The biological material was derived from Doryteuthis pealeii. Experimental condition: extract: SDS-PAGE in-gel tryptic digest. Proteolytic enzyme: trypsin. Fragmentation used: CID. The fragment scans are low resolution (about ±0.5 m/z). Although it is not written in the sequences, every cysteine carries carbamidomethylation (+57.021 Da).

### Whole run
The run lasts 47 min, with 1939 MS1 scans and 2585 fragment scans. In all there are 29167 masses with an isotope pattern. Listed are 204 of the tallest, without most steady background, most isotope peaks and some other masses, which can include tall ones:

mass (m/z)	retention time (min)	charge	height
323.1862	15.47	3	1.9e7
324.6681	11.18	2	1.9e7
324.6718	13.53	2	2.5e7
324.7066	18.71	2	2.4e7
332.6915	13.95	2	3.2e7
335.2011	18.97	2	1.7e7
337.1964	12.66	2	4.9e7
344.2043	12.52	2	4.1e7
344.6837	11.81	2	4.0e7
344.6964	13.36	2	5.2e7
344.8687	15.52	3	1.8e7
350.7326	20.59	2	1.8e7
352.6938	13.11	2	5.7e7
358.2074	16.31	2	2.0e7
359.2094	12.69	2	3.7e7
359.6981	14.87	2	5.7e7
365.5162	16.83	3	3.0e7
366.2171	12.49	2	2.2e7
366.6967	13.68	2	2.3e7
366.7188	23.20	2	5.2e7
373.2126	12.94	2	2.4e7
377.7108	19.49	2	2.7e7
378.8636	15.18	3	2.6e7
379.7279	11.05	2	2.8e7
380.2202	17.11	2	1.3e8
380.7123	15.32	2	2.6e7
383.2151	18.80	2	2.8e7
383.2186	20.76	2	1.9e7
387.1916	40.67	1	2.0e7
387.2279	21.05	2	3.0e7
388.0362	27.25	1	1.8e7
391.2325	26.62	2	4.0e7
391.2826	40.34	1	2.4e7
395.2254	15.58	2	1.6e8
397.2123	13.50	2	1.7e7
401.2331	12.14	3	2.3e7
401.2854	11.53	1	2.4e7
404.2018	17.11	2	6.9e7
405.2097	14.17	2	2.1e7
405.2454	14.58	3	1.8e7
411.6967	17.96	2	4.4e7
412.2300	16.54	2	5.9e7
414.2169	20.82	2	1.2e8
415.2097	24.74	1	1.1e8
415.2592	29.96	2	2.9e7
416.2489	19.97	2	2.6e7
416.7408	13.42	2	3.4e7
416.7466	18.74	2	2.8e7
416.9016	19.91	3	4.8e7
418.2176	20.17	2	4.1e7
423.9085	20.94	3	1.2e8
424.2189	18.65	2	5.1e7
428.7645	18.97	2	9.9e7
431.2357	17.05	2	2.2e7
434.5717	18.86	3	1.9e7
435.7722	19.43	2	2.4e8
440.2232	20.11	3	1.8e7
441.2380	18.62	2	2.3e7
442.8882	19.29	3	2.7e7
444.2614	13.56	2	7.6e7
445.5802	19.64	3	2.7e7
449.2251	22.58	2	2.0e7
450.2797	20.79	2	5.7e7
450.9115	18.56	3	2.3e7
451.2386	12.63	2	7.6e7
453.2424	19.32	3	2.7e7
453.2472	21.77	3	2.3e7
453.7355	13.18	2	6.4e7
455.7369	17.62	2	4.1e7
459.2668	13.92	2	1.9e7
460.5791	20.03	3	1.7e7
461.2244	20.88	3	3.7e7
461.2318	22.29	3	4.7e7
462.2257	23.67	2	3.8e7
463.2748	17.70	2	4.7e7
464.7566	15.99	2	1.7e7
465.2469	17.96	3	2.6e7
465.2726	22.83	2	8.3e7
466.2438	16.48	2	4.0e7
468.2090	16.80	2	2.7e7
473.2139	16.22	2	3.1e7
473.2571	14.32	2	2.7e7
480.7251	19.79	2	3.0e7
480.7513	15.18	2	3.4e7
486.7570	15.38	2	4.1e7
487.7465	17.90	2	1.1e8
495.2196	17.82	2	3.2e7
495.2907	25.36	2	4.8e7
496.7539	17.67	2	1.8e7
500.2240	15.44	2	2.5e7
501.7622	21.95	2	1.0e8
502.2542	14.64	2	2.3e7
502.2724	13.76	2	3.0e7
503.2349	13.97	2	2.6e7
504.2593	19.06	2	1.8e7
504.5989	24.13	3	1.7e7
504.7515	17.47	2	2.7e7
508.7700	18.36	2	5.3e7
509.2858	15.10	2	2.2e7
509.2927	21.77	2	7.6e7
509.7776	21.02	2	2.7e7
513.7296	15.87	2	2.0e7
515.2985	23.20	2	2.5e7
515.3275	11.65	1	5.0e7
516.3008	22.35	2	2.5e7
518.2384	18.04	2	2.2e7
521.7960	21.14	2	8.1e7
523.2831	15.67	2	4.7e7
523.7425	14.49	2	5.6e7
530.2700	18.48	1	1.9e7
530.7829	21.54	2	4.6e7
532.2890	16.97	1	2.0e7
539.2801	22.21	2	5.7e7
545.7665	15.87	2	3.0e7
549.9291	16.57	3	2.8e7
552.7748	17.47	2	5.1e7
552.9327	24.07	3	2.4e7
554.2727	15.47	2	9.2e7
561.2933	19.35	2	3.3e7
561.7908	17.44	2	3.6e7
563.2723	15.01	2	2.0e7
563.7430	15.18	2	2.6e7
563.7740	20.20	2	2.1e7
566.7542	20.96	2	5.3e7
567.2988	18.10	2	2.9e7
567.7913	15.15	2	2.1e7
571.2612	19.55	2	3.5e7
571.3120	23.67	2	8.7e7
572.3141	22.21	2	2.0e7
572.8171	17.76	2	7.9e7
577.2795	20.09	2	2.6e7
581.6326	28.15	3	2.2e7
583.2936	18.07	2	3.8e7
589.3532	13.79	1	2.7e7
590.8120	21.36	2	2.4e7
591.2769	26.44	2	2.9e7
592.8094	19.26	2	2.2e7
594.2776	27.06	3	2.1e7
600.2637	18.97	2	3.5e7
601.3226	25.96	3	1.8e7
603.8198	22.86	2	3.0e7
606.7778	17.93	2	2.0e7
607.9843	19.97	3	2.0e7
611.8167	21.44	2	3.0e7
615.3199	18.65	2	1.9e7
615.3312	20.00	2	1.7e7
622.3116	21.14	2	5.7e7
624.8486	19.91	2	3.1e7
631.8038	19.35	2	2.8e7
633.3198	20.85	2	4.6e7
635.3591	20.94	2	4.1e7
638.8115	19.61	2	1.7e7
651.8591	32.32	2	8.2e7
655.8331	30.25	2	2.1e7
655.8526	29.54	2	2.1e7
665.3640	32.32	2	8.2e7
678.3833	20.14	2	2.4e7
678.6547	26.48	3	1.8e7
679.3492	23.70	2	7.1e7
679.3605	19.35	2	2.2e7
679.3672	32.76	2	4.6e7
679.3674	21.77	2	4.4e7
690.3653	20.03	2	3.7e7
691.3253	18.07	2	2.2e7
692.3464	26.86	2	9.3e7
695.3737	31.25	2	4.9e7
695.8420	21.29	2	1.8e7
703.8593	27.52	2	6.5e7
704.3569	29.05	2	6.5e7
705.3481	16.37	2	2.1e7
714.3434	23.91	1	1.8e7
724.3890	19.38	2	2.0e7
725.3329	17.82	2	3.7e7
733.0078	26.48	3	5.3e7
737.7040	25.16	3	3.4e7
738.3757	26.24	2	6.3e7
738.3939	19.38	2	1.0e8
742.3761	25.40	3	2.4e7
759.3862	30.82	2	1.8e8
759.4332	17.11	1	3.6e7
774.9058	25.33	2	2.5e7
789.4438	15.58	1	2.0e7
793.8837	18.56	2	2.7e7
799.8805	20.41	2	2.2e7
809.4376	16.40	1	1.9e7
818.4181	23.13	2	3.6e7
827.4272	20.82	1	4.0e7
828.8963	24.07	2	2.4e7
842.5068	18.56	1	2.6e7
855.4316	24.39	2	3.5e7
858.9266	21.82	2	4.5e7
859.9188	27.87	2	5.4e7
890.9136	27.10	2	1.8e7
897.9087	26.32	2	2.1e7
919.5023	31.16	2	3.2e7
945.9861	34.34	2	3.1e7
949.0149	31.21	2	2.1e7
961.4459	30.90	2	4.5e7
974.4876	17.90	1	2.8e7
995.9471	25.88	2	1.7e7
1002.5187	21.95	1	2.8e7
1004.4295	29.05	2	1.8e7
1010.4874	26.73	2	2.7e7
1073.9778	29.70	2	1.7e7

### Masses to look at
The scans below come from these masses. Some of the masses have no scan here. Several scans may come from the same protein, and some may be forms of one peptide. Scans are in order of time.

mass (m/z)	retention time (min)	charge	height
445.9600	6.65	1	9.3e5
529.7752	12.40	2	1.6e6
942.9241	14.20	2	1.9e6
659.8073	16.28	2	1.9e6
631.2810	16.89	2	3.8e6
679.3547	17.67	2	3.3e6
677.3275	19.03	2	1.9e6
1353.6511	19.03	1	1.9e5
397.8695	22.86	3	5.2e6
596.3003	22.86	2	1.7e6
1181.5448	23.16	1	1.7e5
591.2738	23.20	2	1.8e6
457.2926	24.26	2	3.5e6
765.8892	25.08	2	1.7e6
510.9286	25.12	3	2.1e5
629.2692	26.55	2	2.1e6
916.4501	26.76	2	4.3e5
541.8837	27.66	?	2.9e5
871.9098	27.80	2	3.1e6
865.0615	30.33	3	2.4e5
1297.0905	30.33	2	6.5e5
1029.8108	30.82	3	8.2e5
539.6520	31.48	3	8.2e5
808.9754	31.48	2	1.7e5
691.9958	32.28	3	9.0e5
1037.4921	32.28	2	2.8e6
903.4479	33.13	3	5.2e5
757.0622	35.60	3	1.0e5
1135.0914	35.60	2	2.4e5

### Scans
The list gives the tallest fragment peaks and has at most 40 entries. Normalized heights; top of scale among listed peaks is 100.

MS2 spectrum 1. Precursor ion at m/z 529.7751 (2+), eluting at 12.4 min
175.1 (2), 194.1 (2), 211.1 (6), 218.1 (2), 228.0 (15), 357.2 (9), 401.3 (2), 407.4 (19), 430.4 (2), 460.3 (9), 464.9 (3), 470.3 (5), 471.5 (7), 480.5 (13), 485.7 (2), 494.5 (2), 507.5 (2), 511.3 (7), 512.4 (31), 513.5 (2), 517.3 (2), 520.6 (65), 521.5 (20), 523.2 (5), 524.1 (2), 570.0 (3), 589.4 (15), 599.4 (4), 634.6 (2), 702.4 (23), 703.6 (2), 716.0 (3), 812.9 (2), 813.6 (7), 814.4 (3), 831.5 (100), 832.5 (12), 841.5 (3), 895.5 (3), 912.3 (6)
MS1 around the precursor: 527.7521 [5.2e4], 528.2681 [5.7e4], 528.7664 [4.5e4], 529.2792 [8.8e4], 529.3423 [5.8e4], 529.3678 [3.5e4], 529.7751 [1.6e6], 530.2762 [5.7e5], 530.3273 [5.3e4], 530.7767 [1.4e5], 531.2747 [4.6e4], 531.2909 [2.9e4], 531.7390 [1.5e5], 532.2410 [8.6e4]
Matched peaks:
b2-NH3: 211.1
y2: 218.1
b2: 228.0
b3: 357.2
y7-H2O^2: 407.4
y4: 460.3
b4: 470.3
y8^2: 480.5
precursor-H2O^2: 520.6
y5: 589.4
b5: 599.4
y6: 702.4
y6 iso1: 703.6
y7: 831.5
y7 iso1: 832.5
b7: 841.5
b8-NH3: 895.5
Possible identities: {"VQELENQAK": "near certain, 99%"}

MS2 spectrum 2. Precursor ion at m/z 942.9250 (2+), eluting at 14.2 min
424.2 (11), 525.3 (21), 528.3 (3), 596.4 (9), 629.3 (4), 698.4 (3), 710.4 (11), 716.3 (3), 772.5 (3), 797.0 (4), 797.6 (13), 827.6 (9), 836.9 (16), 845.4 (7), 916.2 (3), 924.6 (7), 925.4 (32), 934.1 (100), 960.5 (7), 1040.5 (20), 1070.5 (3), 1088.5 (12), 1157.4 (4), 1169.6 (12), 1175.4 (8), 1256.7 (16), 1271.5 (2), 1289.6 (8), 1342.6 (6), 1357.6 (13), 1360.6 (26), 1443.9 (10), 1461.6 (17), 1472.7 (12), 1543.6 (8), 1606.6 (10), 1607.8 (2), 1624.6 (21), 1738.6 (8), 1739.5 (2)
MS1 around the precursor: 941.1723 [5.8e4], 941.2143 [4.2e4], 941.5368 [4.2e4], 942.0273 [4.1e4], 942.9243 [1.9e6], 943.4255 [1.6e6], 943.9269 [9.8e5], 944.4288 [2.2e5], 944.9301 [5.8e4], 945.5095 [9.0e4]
Matched peaks:
y3: 424.2
y4: 525.3
b5: 528.3
y5: 596.4
b6: 629.3
b7-H2O: 698.4
y6: 710.4
b7: 716.3
y14^2: 772.5
y7: 797.6
y15^2: 836.9
b8: 845.4
y8: 925.4
precursor-H2O^2: 934.1
b9: 960.5
y9: 1040.5
b10-H2O: 1070.5
b10: 1088.5
b11-H2O: 1157.4
y10: 1169.6
b11: 1175.4
y11: 1256.7
b12-H2O: 1271.5
b12: 1289.6
b13-H2O: 1342.6
y12: 1357.6
b13: 1360.6
b14: 1461.6
y13: 1472.7
y14: 1543.6
b15-H2O: 1606.6
b15: 1624.6
b16: 1738.6
b16 iso1: 1739.5
Possible identities: {"IVEADTSEDQSNATYNK": "near certain, 99%"}

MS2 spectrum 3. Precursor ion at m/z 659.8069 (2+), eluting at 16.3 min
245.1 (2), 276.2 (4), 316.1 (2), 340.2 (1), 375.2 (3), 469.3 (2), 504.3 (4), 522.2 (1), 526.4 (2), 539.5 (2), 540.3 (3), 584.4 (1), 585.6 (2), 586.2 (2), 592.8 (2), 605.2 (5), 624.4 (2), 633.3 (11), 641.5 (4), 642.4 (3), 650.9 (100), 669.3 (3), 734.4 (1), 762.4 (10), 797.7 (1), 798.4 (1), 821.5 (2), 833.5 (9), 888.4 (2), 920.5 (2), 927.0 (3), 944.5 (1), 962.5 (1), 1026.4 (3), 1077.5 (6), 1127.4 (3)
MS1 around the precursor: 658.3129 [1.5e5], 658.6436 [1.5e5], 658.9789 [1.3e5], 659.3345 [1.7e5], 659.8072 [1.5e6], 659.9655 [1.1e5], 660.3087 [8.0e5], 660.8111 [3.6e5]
Matched peaks:
y2: 276.2
y3: 375.2
y4: 504.3
b5-NH3: 540.3
y5: 633.3
precursor-H2O^2: 650.9
b6-NH3: 669.3
y6: 762.4
y7: 833.5
b9-NH3: 1026.4
y9: 1077.5
b10-NH3: 1127.4
Possible identities: {"QLDEAEEEVTR": "near certain, 99%"}

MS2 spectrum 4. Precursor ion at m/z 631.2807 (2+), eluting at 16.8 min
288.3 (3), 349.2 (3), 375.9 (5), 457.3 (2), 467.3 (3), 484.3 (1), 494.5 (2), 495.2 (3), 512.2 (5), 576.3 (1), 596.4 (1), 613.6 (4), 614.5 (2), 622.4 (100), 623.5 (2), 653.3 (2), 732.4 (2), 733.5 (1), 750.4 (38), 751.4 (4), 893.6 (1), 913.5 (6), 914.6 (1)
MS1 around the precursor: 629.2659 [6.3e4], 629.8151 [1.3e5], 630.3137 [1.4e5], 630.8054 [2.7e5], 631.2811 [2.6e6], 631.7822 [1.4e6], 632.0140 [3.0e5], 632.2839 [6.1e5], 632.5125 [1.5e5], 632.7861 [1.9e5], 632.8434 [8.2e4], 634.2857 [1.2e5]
Matched peaks:
b3: 349.2
y7^2: 375.9
y8^2: 457.3
b4-NH3: 495.2
b4: 512.2
precursor-H2O^2: 622.4
y7-H2O: 732.4
y7: 750.4
y7 iso1: 751.4
y8: 913.5
y8 iso1: 914.6
Possible identities: {"QGYYPGSNYGR": "very likely, 90%"}

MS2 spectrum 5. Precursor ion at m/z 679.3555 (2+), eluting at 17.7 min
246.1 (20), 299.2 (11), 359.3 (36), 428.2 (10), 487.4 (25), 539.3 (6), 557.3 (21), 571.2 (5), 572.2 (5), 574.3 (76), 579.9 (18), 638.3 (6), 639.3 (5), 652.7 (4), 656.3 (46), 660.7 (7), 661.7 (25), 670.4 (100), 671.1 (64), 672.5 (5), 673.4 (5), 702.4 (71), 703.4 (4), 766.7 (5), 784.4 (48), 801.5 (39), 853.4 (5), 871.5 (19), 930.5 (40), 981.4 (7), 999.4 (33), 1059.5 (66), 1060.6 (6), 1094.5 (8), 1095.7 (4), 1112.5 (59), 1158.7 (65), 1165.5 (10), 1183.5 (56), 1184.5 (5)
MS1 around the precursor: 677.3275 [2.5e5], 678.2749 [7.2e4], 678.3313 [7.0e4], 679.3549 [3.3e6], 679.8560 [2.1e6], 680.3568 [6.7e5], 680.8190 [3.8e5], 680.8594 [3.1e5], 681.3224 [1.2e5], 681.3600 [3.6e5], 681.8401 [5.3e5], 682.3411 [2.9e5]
Matched peaks:
y2: 246.1
b3: 299.2
y3: 359.3
b4: 428.2
y4: 487.4
b5-H2O: 539.3
b5: 557.3
y5: 574.3
y10^2: 579.9
b6-H2O: 638.3
b6: 656.3
precursor-H2O^2: 670.4
y6: 702.4
y6 iso1: 703.4
b7: 784.4
y7: 801.5
b8-H2O: 853.4
b8: 871.5
y8: 930.5
b9-H2O: 981.4
b9: 999.4
y9: 1059.5
y9 iso1: 1060.6
b10-H2O: 1094.5
b10: 1112.5
y10: 1158.7
b11-H2O: 1165.5
b11: 1183.5
b11 iso1: 1184.5
Possible identities: {"AQVEEVQSQLAR": "near certain, 99%"}

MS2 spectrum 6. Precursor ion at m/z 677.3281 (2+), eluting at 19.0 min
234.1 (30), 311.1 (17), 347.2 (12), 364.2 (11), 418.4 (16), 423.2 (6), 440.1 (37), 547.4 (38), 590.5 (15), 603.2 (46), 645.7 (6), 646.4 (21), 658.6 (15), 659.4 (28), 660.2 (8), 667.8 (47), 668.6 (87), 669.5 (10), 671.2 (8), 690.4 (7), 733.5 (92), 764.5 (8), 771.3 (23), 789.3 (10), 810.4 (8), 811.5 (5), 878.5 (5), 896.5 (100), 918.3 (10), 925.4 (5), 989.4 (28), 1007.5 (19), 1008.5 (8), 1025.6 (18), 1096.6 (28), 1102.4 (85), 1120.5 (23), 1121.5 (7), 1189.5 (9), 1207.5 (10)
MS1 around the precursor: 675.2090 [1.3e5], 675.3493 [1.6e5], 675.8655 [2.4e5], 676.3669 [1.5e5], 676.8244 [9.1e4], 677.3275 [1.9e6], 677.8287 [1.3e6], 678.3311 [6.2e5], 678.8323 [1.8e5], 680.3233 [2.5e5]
Matched peaks:
y2: 234.1
b3-H2O: 311.1
y3: 347.2
y4: 418.4
b4-H2O: 440.1
y5: 547.4
b5-H2O: 603.2
y6: 646.4
precursor-H2O^2: 668.6
b6-H2O: 690.4
y7: 733.5
y8-H2O: 878.5
y8: 896.5
b8-H2O: 918.3
b9-H2O: 989.4
b9: 1007.5
y9: 1025.6
y10: 1096.6
b10: 1120.5
b10 iso1: 1121.5
b11-H2O: 1189.5
b11: 1207.5
Possible identities: {"EQAEYSVEAISK": "near certain, 99%"}

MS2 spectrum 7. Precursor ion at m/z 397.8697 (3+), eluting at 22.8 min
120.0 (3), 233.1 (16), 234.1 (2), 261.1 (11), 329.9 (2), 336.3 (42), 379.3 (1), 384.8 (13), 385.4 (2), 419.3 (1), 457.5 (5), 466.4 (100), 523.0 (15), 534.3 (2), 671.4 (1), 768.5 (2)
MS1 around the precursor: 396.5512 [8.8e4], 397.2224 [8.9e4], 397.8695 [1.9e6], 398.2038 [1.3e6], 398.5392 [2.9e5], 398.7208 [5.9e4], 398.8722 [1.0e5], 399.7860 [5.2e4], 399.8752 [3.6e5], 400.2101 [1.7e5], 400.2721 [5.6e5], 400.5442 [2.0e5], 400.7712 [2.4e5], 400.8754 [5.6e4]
Matched peaks:
a2: 233.1
b2 or b4^2: 261.1
y5^2: 336.3
y6^2: 384.8
y3: 419.3
y7-H2O^2: 457.5
y7^2: 466.4
y8^2: 523.0
y4: 534.3
y5: 671.4
y6: 768.5
Possible identities: {"FLYPHDMLR": "near certain, 99%"}

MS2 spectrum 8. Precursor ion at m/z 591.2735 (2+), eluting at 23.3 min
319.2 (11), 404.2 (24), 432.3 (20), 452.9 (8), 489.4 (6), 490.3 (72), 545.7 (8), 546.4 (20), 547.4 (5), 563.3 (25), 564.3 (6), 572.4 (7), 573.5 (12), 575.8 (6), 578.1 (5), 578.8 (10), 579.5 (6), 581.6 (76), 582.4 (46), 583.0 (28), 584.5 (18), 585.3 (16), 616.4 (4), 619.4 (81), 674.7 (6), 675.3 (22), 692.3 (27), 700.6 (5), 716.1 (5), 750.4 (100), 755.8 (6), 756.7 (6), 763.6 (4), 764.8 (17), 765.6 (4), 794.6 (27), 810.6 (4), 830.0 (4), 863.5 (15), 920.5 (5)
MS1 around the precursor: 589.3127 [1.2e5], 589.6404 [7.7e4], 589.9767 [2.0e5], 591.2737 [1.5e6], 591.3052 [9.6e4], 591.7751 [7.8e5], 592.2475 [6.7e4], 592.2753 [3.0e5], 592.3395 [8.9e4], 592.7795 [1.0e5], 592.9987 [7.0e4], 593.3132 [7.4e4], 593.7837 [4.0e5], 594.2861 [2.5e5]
Matched peaks:
b3: 319.2
a4: 404.2
b4: 432.3
y8^2: 489.4
y4: 490.3
b5-NH3: 546.4
b5-NH3 iso1: 547.4
b5: 563.3
b5 iso1: 564.3
precursor-H2O^2: 582.4
y5: 619.4
b6-NH3: 675.3
b6: 692.3
y6: 750.4
y7: 863.5
b8: 920.5
Possible identities: {"FGNLMEPMSR": "near certain, 99%"}

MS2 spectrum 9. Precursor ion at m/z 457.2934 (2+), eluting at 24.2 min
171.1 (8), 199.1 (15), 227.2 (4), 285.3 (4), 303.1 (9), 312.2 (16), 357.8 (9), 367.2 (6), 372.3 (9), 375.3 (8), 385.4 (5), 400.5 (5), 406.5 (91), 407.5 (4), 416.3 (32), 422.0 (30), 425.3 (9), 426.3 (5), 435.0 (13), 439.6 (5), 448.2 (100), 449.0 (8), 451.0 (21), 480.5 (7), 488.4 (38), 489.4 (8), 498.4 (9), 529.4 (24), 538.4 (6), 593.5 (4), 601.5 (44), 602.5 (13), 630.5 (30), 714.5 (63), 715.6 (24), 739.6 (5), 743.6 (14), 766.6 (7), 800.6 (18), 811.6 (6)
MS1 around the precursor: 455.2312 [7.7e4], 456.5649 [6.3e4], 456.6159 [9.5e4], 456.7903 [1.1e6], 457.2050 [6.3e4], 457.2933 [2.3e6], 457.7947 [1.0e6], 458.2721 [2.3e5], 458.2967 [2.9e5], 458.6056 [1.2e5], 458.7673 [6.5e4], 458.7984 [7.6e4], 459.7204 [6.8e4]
Matched peaks:
b2: 171.1
y2-H2O: 285.3
y2: 303.1
b4-H2O: 367.2
y6^2: 372.3
b4: 385.4
y3: 416.3
precursor-H2O^2: 448.2
b5-H2O: 480.5
b5: 498.4
y4: 529.4
b6-H2O: 593.5
y5: 630.5
b7: 739.6
y6: 743.6
y7: 800.6
Possible identities: {"IGLTLIQR": "near certain, 99%"}

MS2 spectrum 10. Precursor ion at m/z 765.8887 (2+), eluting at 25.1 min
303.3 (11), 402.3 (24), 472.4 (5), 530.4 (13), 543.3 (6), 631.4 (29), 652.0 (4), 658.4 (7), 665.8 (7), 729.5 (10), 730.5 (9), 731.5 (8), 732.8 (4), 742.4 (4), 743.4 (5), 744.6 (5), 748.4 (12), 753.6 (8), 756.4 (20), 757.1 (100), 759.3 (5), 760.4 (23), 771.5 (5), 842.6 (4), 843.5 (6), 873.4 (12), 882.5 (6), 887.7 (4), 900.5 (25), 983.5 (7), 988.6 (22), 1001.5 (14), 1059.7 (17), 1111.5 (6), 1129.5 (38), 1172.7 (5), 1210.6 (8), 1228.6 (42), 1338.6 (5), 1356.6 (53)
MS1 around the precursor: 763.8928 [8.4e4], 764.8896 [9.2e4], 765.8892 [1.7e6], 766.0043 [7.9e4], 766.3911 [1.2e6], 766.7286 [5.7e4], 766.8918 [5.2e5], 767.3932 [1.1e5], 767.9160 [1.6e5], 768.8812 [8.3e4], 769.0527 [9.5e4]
Matched peaks:
y2: 303.3
y3: 402.3
b5: 472.4
y4: 530.4
b6: 543.3
y5: 631.4
b7: 658.4
y12^2: 665.8
y6-H2O: 742.4
b8-H2O: 753.6
precursor-H2O^2: 757.1
y6: 760.4
b8: 771.5
y7: 873.4
b9-H2O: 882.5
b9: 900.5
b10-H2O: 983.5
y8: 988.6
b10: 1001.5
y9: 1059.7
b11-H2O: 1111.5
b11: 1129.5
y10: 1172.7
b12-H2O: 1210.6
b12: 1228.6
b13-H2O: 1338.6
b13: 1356.6
Possible identities: {"AESALADLETQVQR": "near certain, 99%"}

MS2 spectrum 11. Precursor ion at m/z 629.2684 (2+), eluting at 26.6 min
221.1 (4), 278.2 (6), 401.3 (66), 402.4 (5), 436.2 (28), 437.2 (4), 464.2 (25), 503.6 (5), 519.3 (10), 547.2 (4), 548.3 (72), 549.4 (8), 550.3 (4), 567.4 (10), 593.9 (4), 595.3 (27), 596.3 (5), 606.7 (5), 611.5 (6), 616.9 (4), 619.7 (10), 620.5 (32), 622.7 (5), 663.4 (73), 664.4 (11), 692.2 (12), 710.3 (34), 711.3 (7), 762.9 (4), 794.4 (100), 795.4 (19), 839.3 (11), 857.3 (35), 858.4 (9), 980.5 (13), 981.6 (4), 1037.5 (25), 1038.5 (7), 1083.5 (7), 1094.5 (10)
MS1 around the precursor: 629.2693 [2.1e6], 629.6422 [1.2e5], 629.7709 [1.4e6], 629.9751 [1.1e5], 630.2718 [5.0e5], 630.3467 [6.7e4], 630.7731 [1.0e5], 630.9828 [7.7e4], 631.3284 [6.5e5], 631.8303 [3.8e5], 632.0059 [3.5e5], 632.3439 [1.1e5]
Matched peaks:
b2: 221.1
b3: 278.2
y3: 401.3
y3 iso1: 402.4
a4: 436.2
b4: 464.2
y8^2: 519.3
y4: 548.3
y4 iso1: 549.4
a5: 567.4
b5: 595.3
b5 iso1: 596.3
precursor-H2O^2: 620.5
y5: 663.4
y5 iso1: 664.4
b6-H2O: 692.2
b6: 710.3
b6 iso1: 711.3
y6: 794.4
y6 iso1: 795.4
b7-H2O: 839.3
b7: 857.3
b7 iso1: 858.4
y7: 980.5
y7 iso1: 981.6
y8: 1037.5
y8 iso1: 1038.5
b9: 1083.5
y9: 1094.5
Possible identities: {"YGGWMDFPER": "near certain, 99%"}

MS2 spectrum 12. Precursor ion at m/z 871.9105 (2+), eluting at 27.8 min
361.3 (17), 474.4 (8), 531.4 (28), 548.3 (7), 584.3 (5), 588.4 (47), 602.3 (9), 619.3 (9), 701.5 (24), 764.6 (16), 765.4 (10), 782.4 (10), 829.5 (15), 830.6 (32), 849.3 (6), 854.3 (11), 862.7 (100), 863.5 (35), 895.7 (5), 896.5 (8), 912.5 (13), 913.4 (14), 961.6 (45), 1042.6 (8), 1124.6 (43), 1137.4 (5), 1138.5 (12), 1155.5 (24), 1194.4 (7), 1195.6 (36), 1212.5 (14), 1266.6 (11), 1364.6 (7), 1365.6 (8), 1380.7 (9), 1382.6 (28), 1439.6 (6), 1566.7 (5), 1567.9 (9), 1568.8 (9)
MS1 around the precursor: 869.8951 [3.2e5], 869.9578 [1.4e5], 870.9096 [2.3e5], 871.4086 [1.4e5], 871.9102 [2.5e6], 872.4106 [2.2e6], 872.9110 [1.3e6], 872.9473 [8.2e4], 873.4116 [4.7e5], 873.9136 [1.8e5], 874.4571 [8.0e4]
Matched peaks:
y3: 361.3
y4: 474.4
y5: 531.4
b5: 548.3
y6: 588.4
b6-NH3: 602.3
b6: 619.3
y7: 701.5
y14^2: 764.6
b7: 782.4
y8: 830.6
precursor-H2O^2: 862.7
b8-NH3: 896.5
b8: 913.4
y9: 961.6
b9: 1042.6
y10: 1124.6
b10-NH3: 1138.5
b10: 1155.5
b11-H2O: 1194.4
y11: 1195.6
b11: 1212.5
y12: 1266.6
b13-H2O: 1364.6
b13-NH3: 1365.6
y13: 1380.7
b13: 1382.6
b14: 1439.6
b15: 1568.8
Possible identities: {"TNFNAAYMELGGLGER": "near certain, 99%"}

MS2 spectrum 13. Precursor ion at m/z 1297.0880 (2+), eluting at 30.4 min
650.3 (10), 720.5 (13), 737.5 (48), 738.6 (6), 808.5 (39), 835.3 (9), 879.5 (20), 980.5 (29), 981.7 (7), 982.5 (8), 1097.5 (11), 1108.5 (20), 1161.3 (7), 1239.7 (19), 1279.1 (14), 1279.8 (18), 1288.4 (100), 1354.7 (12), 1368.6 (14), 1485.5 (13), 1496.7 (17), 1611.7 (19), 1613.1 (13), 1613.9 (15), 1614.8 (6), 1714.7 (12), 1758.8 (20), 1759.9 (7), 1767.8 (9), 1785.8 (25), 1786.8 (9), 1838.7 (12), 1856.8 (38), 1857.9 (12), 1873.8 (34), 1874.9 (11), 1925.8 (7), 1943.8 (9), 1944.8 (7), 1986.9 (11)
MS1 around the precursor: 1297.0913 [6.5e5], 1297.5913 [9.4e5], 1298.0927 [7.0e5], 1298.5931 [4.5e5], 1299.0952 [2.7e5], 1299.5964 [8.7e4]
Matched peaks:
y6: 650.3
b6: 720.5
y7: 737.5
y7 iso1: 738.6
y8: 808.5
b7: 835.3
y9: 879.5
y10: 980.5
y10 iso1: 981.7
b8: 982.5
b9: 1097.5
y11: 1108.5
y12: 1239.7
precursor-H2O^2: 1288.4
b11: 1354.7
y13: 1368.6
b12: 1485.5
y14: 1496.7
y15: 1611.7
b14: 1714.7
y16: 1758.8
y16 iso1: 1759.9
b15-H2O: 1767.8
b15: 1785.8
b15 iso1: 1786.8
b16: 1856.8
b16 iso1: 1857.9
y17: 1873.8
y17 iso1: 1874.9
b17-H2O: 1925.8
b17: 1943.8
b17 iso1: 1944.8
y18: 1986.9
Possible identities: {"LCYVALDFDQEMQTAASSSSLEK": "near certain, 99%"}

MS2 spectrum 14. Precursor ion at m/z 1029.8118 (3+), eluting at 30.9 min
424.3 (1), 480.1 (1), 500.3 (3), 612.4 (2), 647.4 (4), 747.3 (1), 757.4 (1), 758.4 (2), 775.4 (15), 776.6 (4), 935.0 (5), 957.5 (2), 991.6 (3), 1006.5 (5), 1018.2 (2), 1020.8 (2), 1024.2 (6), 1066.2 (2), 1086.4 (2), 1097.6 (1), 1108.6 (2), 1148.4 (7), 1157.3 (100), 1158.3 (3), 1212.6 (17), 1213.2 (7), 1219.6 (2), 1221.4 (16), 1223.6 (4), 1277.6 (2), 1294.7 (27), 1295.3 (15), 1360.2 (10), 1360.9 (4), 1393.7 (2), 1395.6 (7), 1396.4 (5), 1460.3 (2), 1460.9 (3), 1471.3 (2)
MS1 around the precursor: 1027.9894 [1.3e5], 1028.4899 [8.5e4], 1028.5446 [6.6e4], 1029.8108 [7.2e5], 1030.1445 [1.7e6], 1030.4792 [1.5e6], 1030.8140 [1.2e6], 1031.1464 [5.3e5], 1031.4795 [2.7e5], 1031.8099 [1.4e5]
Matched peaks:
b5: 500.3
b6: 647.4
b7: 775.4
y17^2: 935.0
y8: 957.5
y18^2: 991.6
y27^3: 1006.5
b20^2: 1066.2
y9: 1086.4
y21^2: 1157.3
b11: 1219.6
y22^2: 1221.4
y10: 1223.6
y23^2: 1294.7
y24^2: 1360.2
y12: 1393.7
y25^2: 1395.6
y26^2: 1460.3
b27^2: 1471.3
Possible identities: {"APEAMFQPSFLGMESAGIHETTYNSIMK": "near certain, 99%"}

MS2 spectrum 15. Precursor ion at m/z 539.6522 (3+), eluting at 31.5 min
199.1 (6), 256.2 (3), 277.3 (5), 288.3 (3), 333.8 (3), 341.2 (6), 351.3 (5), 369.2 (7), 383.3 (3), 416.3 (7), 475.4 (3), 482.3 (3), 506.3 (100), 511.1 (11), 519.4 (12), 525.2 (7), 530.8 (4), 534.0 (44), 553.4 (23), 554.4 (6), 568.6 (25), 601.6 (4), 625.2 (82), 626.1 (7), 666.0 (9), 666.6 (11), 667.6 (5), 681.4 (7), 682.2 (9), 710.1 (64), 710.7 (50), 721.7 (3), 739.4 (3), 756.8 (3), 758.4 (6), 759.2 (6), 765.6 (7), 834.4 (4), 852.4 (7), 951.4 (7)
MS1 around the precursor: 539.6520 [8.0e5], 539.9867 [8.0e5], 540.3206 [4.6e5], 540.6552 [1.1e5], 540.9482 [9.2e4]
Matched peaks:
b2: 199.1
b3: 256.2
y4^2: 277.3
y2: 288.3
y5^2: 333.8
b4-H2O: 351.3
b4: 369.2
y6^2: 383.3
y3: 416.3
y8^2: 475.4
b5: 482.3
y14^3: 506.3
y9^2: 511.1
precursor-H2O^3: 534.0
y4: 553.4
y4 iso1: 554.4
y10^2: 568.6
b12^2: 601.6
y11^2: 625.2
y5: 666.6
y5 iso1: 667.6
y12^2: 681.4
y13^2: 710.1
b8: 739.4
y14^2: 758.4
y6: 765.6
b9: 852.4
b10: 951.4
Possible identities: {"TPGLIDAALVLHQLR": "near certain, 99%"}

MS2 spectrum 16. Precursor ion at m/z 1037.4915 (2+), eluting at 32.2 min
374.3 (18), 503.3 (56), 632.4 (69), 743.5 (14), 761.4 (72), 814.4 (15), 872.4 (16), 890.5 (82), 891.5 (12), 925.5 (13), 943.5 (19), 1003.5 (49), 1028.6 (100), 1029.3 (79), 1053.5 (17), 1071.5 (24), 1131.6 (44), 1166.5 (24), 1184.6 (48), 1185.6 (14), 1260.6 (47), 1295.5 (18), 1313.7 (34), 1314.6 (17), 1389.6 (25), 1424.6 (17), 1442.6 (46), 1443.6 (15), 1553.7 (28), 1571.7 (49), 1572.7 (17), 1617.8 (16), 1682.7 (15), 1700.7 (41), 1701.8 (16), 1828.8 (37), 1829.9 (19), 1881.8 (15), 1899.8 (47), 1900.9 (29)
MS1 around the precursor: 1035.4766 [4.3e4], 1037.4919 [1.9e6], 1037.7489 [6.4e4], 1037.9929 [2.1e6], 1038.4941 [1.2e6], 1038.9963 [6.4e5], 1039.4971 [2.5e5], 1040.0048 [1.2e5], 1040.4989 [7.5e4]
Matched peaks:
y3: 374.3
y4: 503.3
y5: 632.4
y6: 761.4
b7: 814.4
y7-H2O: 872.4
y7: 890.5
y7 iso1: 891.5
b8-H2O: 925.5
b8: 943.5
y8: 1003.5
precursor-H2O^2: 1028.6
b9-H2O: 1053.5
b9: 1071.5
y9: 1131.6
b10-H2O: 1166.5
b10: 1184.6
b10 iso1: 1185.6
y10: 1260.6
b11-H2O: 1295.5
b11: 1313.7
b11 iso1: 1314.6
y11: 1389.6
b12-H2O: 1424.6
b12: 1442.6
b12 iso1: 1443.6
b13-H2O: 1553.7
b13: 1571.7
b13 iso1: 1572.7
y13: 1617.8
b14-H2O: 1682.7
b14: 1700.7
b14 iso1: 1701.8
b15: 1828.8
b15 iso1: 1829.9
b16-H2O: 1881.8
b16: 1899.8
b16 iso1: 1900.9
Possible identities: {"LTIEDLEEQLEEEEQAR": "near certain, 99%"}

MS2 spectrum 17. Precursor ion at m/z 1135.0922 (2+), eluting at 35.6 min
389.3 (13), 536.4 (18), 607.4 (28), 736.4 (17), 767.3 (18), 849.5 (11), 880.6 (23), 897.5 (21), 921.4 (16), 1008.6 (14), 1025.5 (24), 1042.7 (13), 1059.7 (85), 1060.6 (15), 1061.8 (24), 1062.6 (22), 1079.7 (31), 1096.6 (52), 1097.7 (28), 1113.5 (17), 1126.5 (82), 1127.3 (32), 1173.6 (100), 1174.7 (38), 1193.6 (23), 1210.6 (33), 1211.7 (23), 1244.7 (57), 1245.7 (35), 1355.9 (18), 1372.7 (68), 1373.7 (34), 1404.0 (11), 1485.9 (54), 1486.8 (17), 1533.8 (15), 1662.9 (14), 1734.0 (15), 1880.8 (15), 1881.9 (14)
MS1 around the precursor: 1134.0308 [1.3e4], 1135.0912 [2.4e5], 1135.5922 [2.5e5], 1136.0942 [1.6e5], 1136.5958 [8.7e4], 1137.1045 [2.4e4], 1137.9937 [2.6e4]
Matched peaks:
y4: 389.3
y5: 536.4
y6: 607.4
y7: 736.4
b7-NH3: 767.3
y8: 849.5
b8: 897.5
y17^2: 921.4
b9-NH3: 1008.6
b9: 1025.5
y10: 1059.7
y10 iso1: 1060.6
b10: 1096.6
b10 iso1: 1097.7
precursor-H2O^2: 1126.5
y11: 1173.6
y11 iso1: 1174.7
b11-NH3: 1193.6
b11: 1210.6
b11 iso1: 1211.7
y12: 1244.7
y12 iso1: 1245.7
y13: 1372.7
y13 iso1: 1373.7
y14: 1485.9
y14 iso1: 1486.8
b14: 1533.8
b15: 1662.9
b16: 1734.0
Possible identities: {"GELENQLLQANPILEAFGNAK": "near certain, 99%"}

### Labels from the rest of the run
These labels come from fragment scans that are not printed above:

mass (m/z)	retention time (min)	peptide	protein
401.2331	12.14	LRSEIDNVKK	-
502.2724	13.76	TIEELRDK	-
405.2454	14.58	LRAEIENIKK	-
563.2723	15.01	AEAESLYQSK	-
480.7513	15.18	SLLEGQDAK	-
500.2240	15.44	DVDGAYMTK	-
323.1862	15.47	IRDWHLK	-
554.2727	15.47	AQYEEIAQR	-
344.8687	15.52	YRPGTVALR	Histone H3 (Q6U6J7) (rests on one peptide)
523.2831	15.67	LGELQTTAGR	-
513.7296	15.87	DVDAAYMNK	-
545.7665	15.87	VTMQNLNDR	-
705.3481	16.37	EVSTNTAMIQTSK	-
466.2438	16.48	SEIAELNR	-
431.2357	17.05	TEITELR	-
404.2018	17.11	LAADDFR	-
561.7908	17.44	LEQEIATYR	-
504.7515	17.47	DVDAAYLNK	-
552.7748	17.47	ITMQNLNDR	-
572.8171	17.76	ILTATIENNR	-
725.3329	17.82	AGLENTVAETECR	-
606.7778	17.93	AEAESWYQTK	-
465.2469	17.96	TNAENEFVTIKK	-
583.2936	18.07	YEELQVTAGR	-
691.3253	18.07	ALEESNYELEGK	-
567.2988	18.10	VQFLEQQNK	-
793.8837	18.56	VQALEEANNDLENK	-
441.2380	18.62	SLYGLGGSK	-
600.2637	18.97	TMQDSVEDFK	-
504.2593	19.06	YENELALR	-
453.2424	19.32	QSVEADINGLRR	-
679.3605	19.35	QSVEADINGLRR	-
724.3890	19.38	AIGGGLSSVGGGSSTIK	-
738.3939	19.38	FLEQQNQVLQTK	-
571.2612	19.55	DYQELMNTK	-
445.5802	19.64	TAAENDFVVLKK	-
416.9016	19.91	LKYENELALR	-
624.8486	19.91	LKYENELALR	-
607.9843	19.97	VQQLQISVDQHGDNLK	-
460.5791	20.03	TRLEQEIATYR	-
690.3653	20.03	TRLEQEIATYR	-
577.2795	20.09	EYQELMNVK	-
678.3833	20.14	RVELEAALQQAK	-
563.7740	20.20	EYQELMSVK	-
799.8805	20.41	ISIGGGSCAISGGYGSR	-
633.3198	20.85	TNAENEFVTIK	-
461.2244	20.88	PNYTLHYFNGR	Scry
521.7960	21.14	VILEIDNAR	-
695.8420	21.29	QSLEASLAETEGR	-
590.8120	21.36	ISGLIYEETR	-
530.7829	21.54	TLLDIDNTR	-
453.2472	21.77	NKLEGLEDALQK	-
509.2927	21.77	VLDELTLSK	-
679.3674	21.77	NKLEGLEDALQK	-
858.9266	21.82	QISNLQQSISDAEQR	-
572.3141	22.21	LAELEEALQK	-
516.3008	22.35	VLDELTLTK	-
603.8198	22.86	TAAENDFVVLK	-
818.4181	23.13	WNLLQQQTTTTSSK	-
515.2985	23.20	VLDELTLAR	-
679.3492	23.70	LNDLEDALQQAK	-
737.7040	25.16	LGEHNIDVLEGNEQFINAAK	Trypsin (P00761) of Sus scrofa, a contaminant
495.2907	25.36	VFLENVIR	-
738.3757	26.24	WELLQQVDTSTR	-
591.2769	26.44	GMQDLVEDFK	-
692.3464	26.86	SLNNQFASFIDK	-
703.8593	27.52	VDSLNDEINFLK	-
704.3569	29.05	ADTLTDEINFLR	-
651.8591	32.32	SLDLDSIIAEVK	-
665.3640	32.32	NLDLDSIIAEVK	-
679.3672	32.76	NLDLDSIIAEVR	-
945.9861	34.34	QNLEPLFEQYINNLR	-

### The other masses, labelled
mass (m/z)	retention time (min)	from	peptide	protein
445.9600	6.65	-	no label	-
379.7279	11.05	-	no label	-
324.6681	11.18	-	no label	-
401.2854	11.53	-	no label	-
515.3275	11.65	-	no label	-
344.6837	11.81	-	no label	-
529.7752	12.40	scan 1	VQELENQAK	Non-muscle myosin II heavy chain (Q8SWQ7)
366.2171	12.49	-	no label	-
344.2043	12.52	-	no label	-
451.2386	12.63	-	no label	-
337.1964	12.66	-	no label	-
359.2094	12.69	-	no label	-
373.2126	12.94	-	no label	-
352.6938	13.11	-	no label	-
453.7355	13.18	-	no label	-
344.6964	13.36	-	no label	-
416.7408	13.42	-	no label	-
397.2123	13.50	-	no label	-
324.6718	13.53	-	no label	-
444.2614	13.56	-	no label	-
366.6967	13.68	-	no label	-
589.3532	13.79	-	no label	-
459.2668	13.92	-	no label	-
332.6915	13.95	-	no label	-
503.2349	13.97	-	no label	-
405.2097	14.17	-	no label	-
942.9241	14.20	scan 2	IVEADTSEDQSNATYNK	Sodium/potassium-transporting ATPase subunit alpha (A4LAB2)
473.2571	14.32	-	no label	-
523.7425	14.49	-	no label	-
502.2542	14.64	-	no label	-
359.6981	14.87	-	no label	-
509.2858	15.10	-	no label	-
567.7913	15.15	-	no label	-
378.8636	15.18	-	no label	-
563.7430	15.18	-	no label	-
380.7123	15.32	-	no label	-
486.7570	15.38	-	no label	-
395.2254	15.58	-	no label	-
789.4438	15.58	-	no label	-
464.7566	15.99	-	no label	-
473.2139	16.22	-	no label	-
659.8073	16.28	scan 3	QLDEAEEEVTR	Non-muscle myosin II heavy chain (Q8SWQ7)
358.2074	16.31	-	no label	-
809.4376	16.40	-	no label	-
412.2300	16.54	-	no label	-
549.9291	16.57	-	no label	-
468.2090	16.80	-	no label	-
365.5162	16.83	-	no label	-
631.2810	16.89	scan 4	QGYYPGSNYGR	Reflectin-like protein A2 (D3UA44)
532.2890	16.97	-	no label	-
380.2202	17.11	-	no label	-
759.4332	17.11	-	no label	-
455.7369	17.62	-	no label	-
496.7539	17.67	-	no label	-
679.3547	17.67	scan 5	AQVEEVQSQLAR	Non-muscle myosin II heavy chain (Q8SWQ7)
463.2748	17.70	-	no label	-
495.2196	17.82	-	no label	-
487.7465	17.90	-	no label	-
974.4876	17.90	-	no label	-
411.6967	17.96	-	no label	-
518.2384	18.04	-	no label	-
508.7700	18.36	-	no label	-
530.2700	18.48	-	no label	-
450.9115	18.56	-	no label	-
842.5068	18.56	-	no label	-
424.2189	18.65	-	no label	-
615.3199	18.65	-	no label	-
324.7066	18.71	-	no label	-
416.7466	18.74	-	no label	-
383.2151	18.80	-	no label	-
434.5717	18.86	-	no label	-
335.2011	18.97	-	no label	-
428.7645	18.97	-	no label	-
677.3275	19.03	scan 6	EQAEYSVEAISK	Non-muscle myosin II heavy chain (Q8SWQ7)
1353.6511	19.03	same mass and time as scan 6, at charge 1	EQAEYSVEAISK	Non-muscle myosin II heavy chain (Q8SWQ7)
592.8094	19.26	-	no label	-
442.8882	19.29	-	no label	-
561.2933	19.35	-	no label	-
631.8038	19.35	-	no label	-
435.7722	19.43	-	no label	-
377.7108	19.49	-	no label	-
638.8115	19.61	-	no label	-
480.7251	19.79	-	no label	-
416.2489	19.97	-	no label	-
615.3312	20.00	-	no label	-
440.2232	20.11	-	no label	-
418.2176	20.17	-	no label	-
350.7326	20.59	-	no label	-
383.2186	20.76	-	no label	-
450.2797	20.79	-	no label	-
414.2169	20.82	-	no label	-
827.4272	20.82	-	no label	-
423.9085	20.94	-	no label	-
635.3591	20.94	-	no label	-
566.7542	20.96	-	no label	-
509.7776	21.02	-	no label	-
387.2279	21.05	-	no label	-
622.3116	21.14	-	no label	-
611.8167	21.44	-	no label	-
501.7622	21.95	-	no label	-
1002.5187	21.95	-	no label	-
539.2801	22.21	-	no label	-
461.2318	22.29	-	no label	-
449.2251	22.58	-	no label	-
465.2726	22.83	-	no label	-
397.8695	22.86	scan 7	FLYPHDMLR	Reflectin-like protein B1 (D3UA45)
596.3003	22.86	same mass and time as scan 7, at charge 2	FLYPHDMLR	Reflectin-like protein B1 (D3UA45)
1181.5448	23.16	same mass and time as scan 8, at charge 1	FGNLMEPMSR	Reflectin-like protein B1 (D3UA45)
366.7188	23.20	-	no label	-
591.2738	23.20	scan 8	FGNLMEPMSR	Reflectin-like protein B1 (D3UA45)
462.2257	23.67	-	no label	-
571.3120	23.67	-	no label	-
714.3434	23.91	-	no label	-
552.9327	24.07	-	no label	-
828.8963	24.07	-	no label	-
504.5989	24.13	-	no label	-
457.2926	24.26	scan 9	IGLTLIQR	MYH
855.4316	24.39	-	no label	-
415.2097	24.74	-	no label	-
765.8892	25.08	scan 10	AESALADLETQVQR	Non-muscle myosin II heavy chain (Q8SWQ7)
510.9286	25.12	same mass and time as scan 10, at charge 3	AESALADLETQVQR	Non-muscle myosin II heavy chain (Q8SWQ7)
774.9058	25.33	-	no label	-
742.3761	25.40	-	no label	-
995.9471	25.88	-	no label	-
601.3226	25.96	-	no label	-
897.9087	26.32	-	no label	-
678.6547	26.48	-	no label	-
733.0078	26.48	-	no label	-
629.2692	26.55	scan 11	YGGWMDFPER	Reflectin-like protein A2 (D3UA44)
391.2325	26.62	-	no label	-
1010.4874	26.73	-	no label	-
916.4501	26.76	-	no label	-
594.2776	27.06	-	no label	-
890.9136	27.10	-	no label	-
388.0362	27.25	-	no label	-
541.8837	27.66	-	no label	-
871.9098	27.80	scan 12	TNFNAAYMELGGLGER	Sodium/potassium-transporting ATPase subunit alpha (A4LAB2)
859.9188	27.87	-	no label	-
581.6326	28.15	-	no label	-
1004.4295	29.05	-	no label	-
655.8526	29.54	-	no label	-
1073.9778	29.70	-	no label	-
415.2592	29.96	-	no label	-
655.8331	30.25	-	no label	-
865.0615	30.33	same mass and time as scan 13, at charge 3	LCYVALDFDQEMQTAASSSSLEK	Beta actin (A4D0I0)
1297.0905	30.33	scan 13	LCYVALDFDQEMQTAASSSSLEK	Beta actin (A4D0I0)
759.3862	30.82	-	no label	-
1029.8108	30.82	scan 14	APEAMFQPSFLGMESAGIHETTYNSIMK	a variant or close relative of Beta actin (A4D0I0)
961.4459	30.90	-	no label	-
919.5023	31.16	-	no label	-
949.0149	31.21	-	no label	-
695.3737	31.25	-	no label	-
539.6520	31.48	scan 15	TPGLIDAALVLHQLR	MYH
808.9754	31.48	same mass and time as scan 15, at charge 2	TPGLIDAALVLHQLR	MYH
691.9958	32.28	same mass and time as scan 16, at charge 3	LTIEDLEEQLEEEEQAR	Non-muscle myosin II heavy chain (Q8SWQ7)
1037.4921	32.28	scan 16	LTIEDLEEQLEEEEQAR	Non-muscle myosin II heavy chain (Q8SWQ7)
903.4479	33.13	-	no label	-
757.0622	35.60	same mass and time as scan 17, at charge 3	GELENQLLQANPILEAFGNAK	Non-muscle myosin II heavy chain (Q8SWQ7)
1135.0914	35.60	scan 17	GELENQLLQANPILEAFGNAK	Non-muscle myosin II heavy chain (Q8SWQ7)
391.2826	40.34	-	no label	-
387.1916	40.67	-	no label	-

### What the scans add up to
- Scans 1, 3, 5, 6, 10, 16 and 17: 7 peptides of Non-muscle myosin II heavy chain (Q8SWQ7, Doryteuthis pealeii). These scans cover residues 223-243, 426-437, 951-967, 1033-1046, 1077-1088, 1802-1810 and 1886-1896 of its 1964 residues.
- Scans 2 and 12: 2 peptides of Sodium/potassium-transporting ATPase subunit alpha (A4LAB2, Doryteuthis pealeii). These scans cover residues 402-418 and 541-556 of its 1028 residues.
- Scans 4 and 11: 2 peptides of Reflectin-like protein A2 (D3UA44, Doryteuthis pealeii). These scans cover residues 81-90 and 124-134 of its 230 residues.
- Scans 7 and 8: 2 peptides of Reflectin-like protein B1 (D3UA45, Doryteuthis pealeii). These scans cover residues 53-62 and 97-105 of its 260 residues.
- Scans 9 and 15: 2 peptides of Myosin heavy chain isoform B (MYH, G4V4Y7, Doryteuthis pealeii). These scans cover residues 676-690 and 804-811 of its 1931 residues.
- Scans 13 and 14: 2 peptides of Beta actin (A4D0I0, Doryteuthis pealeii) or of its close relatives.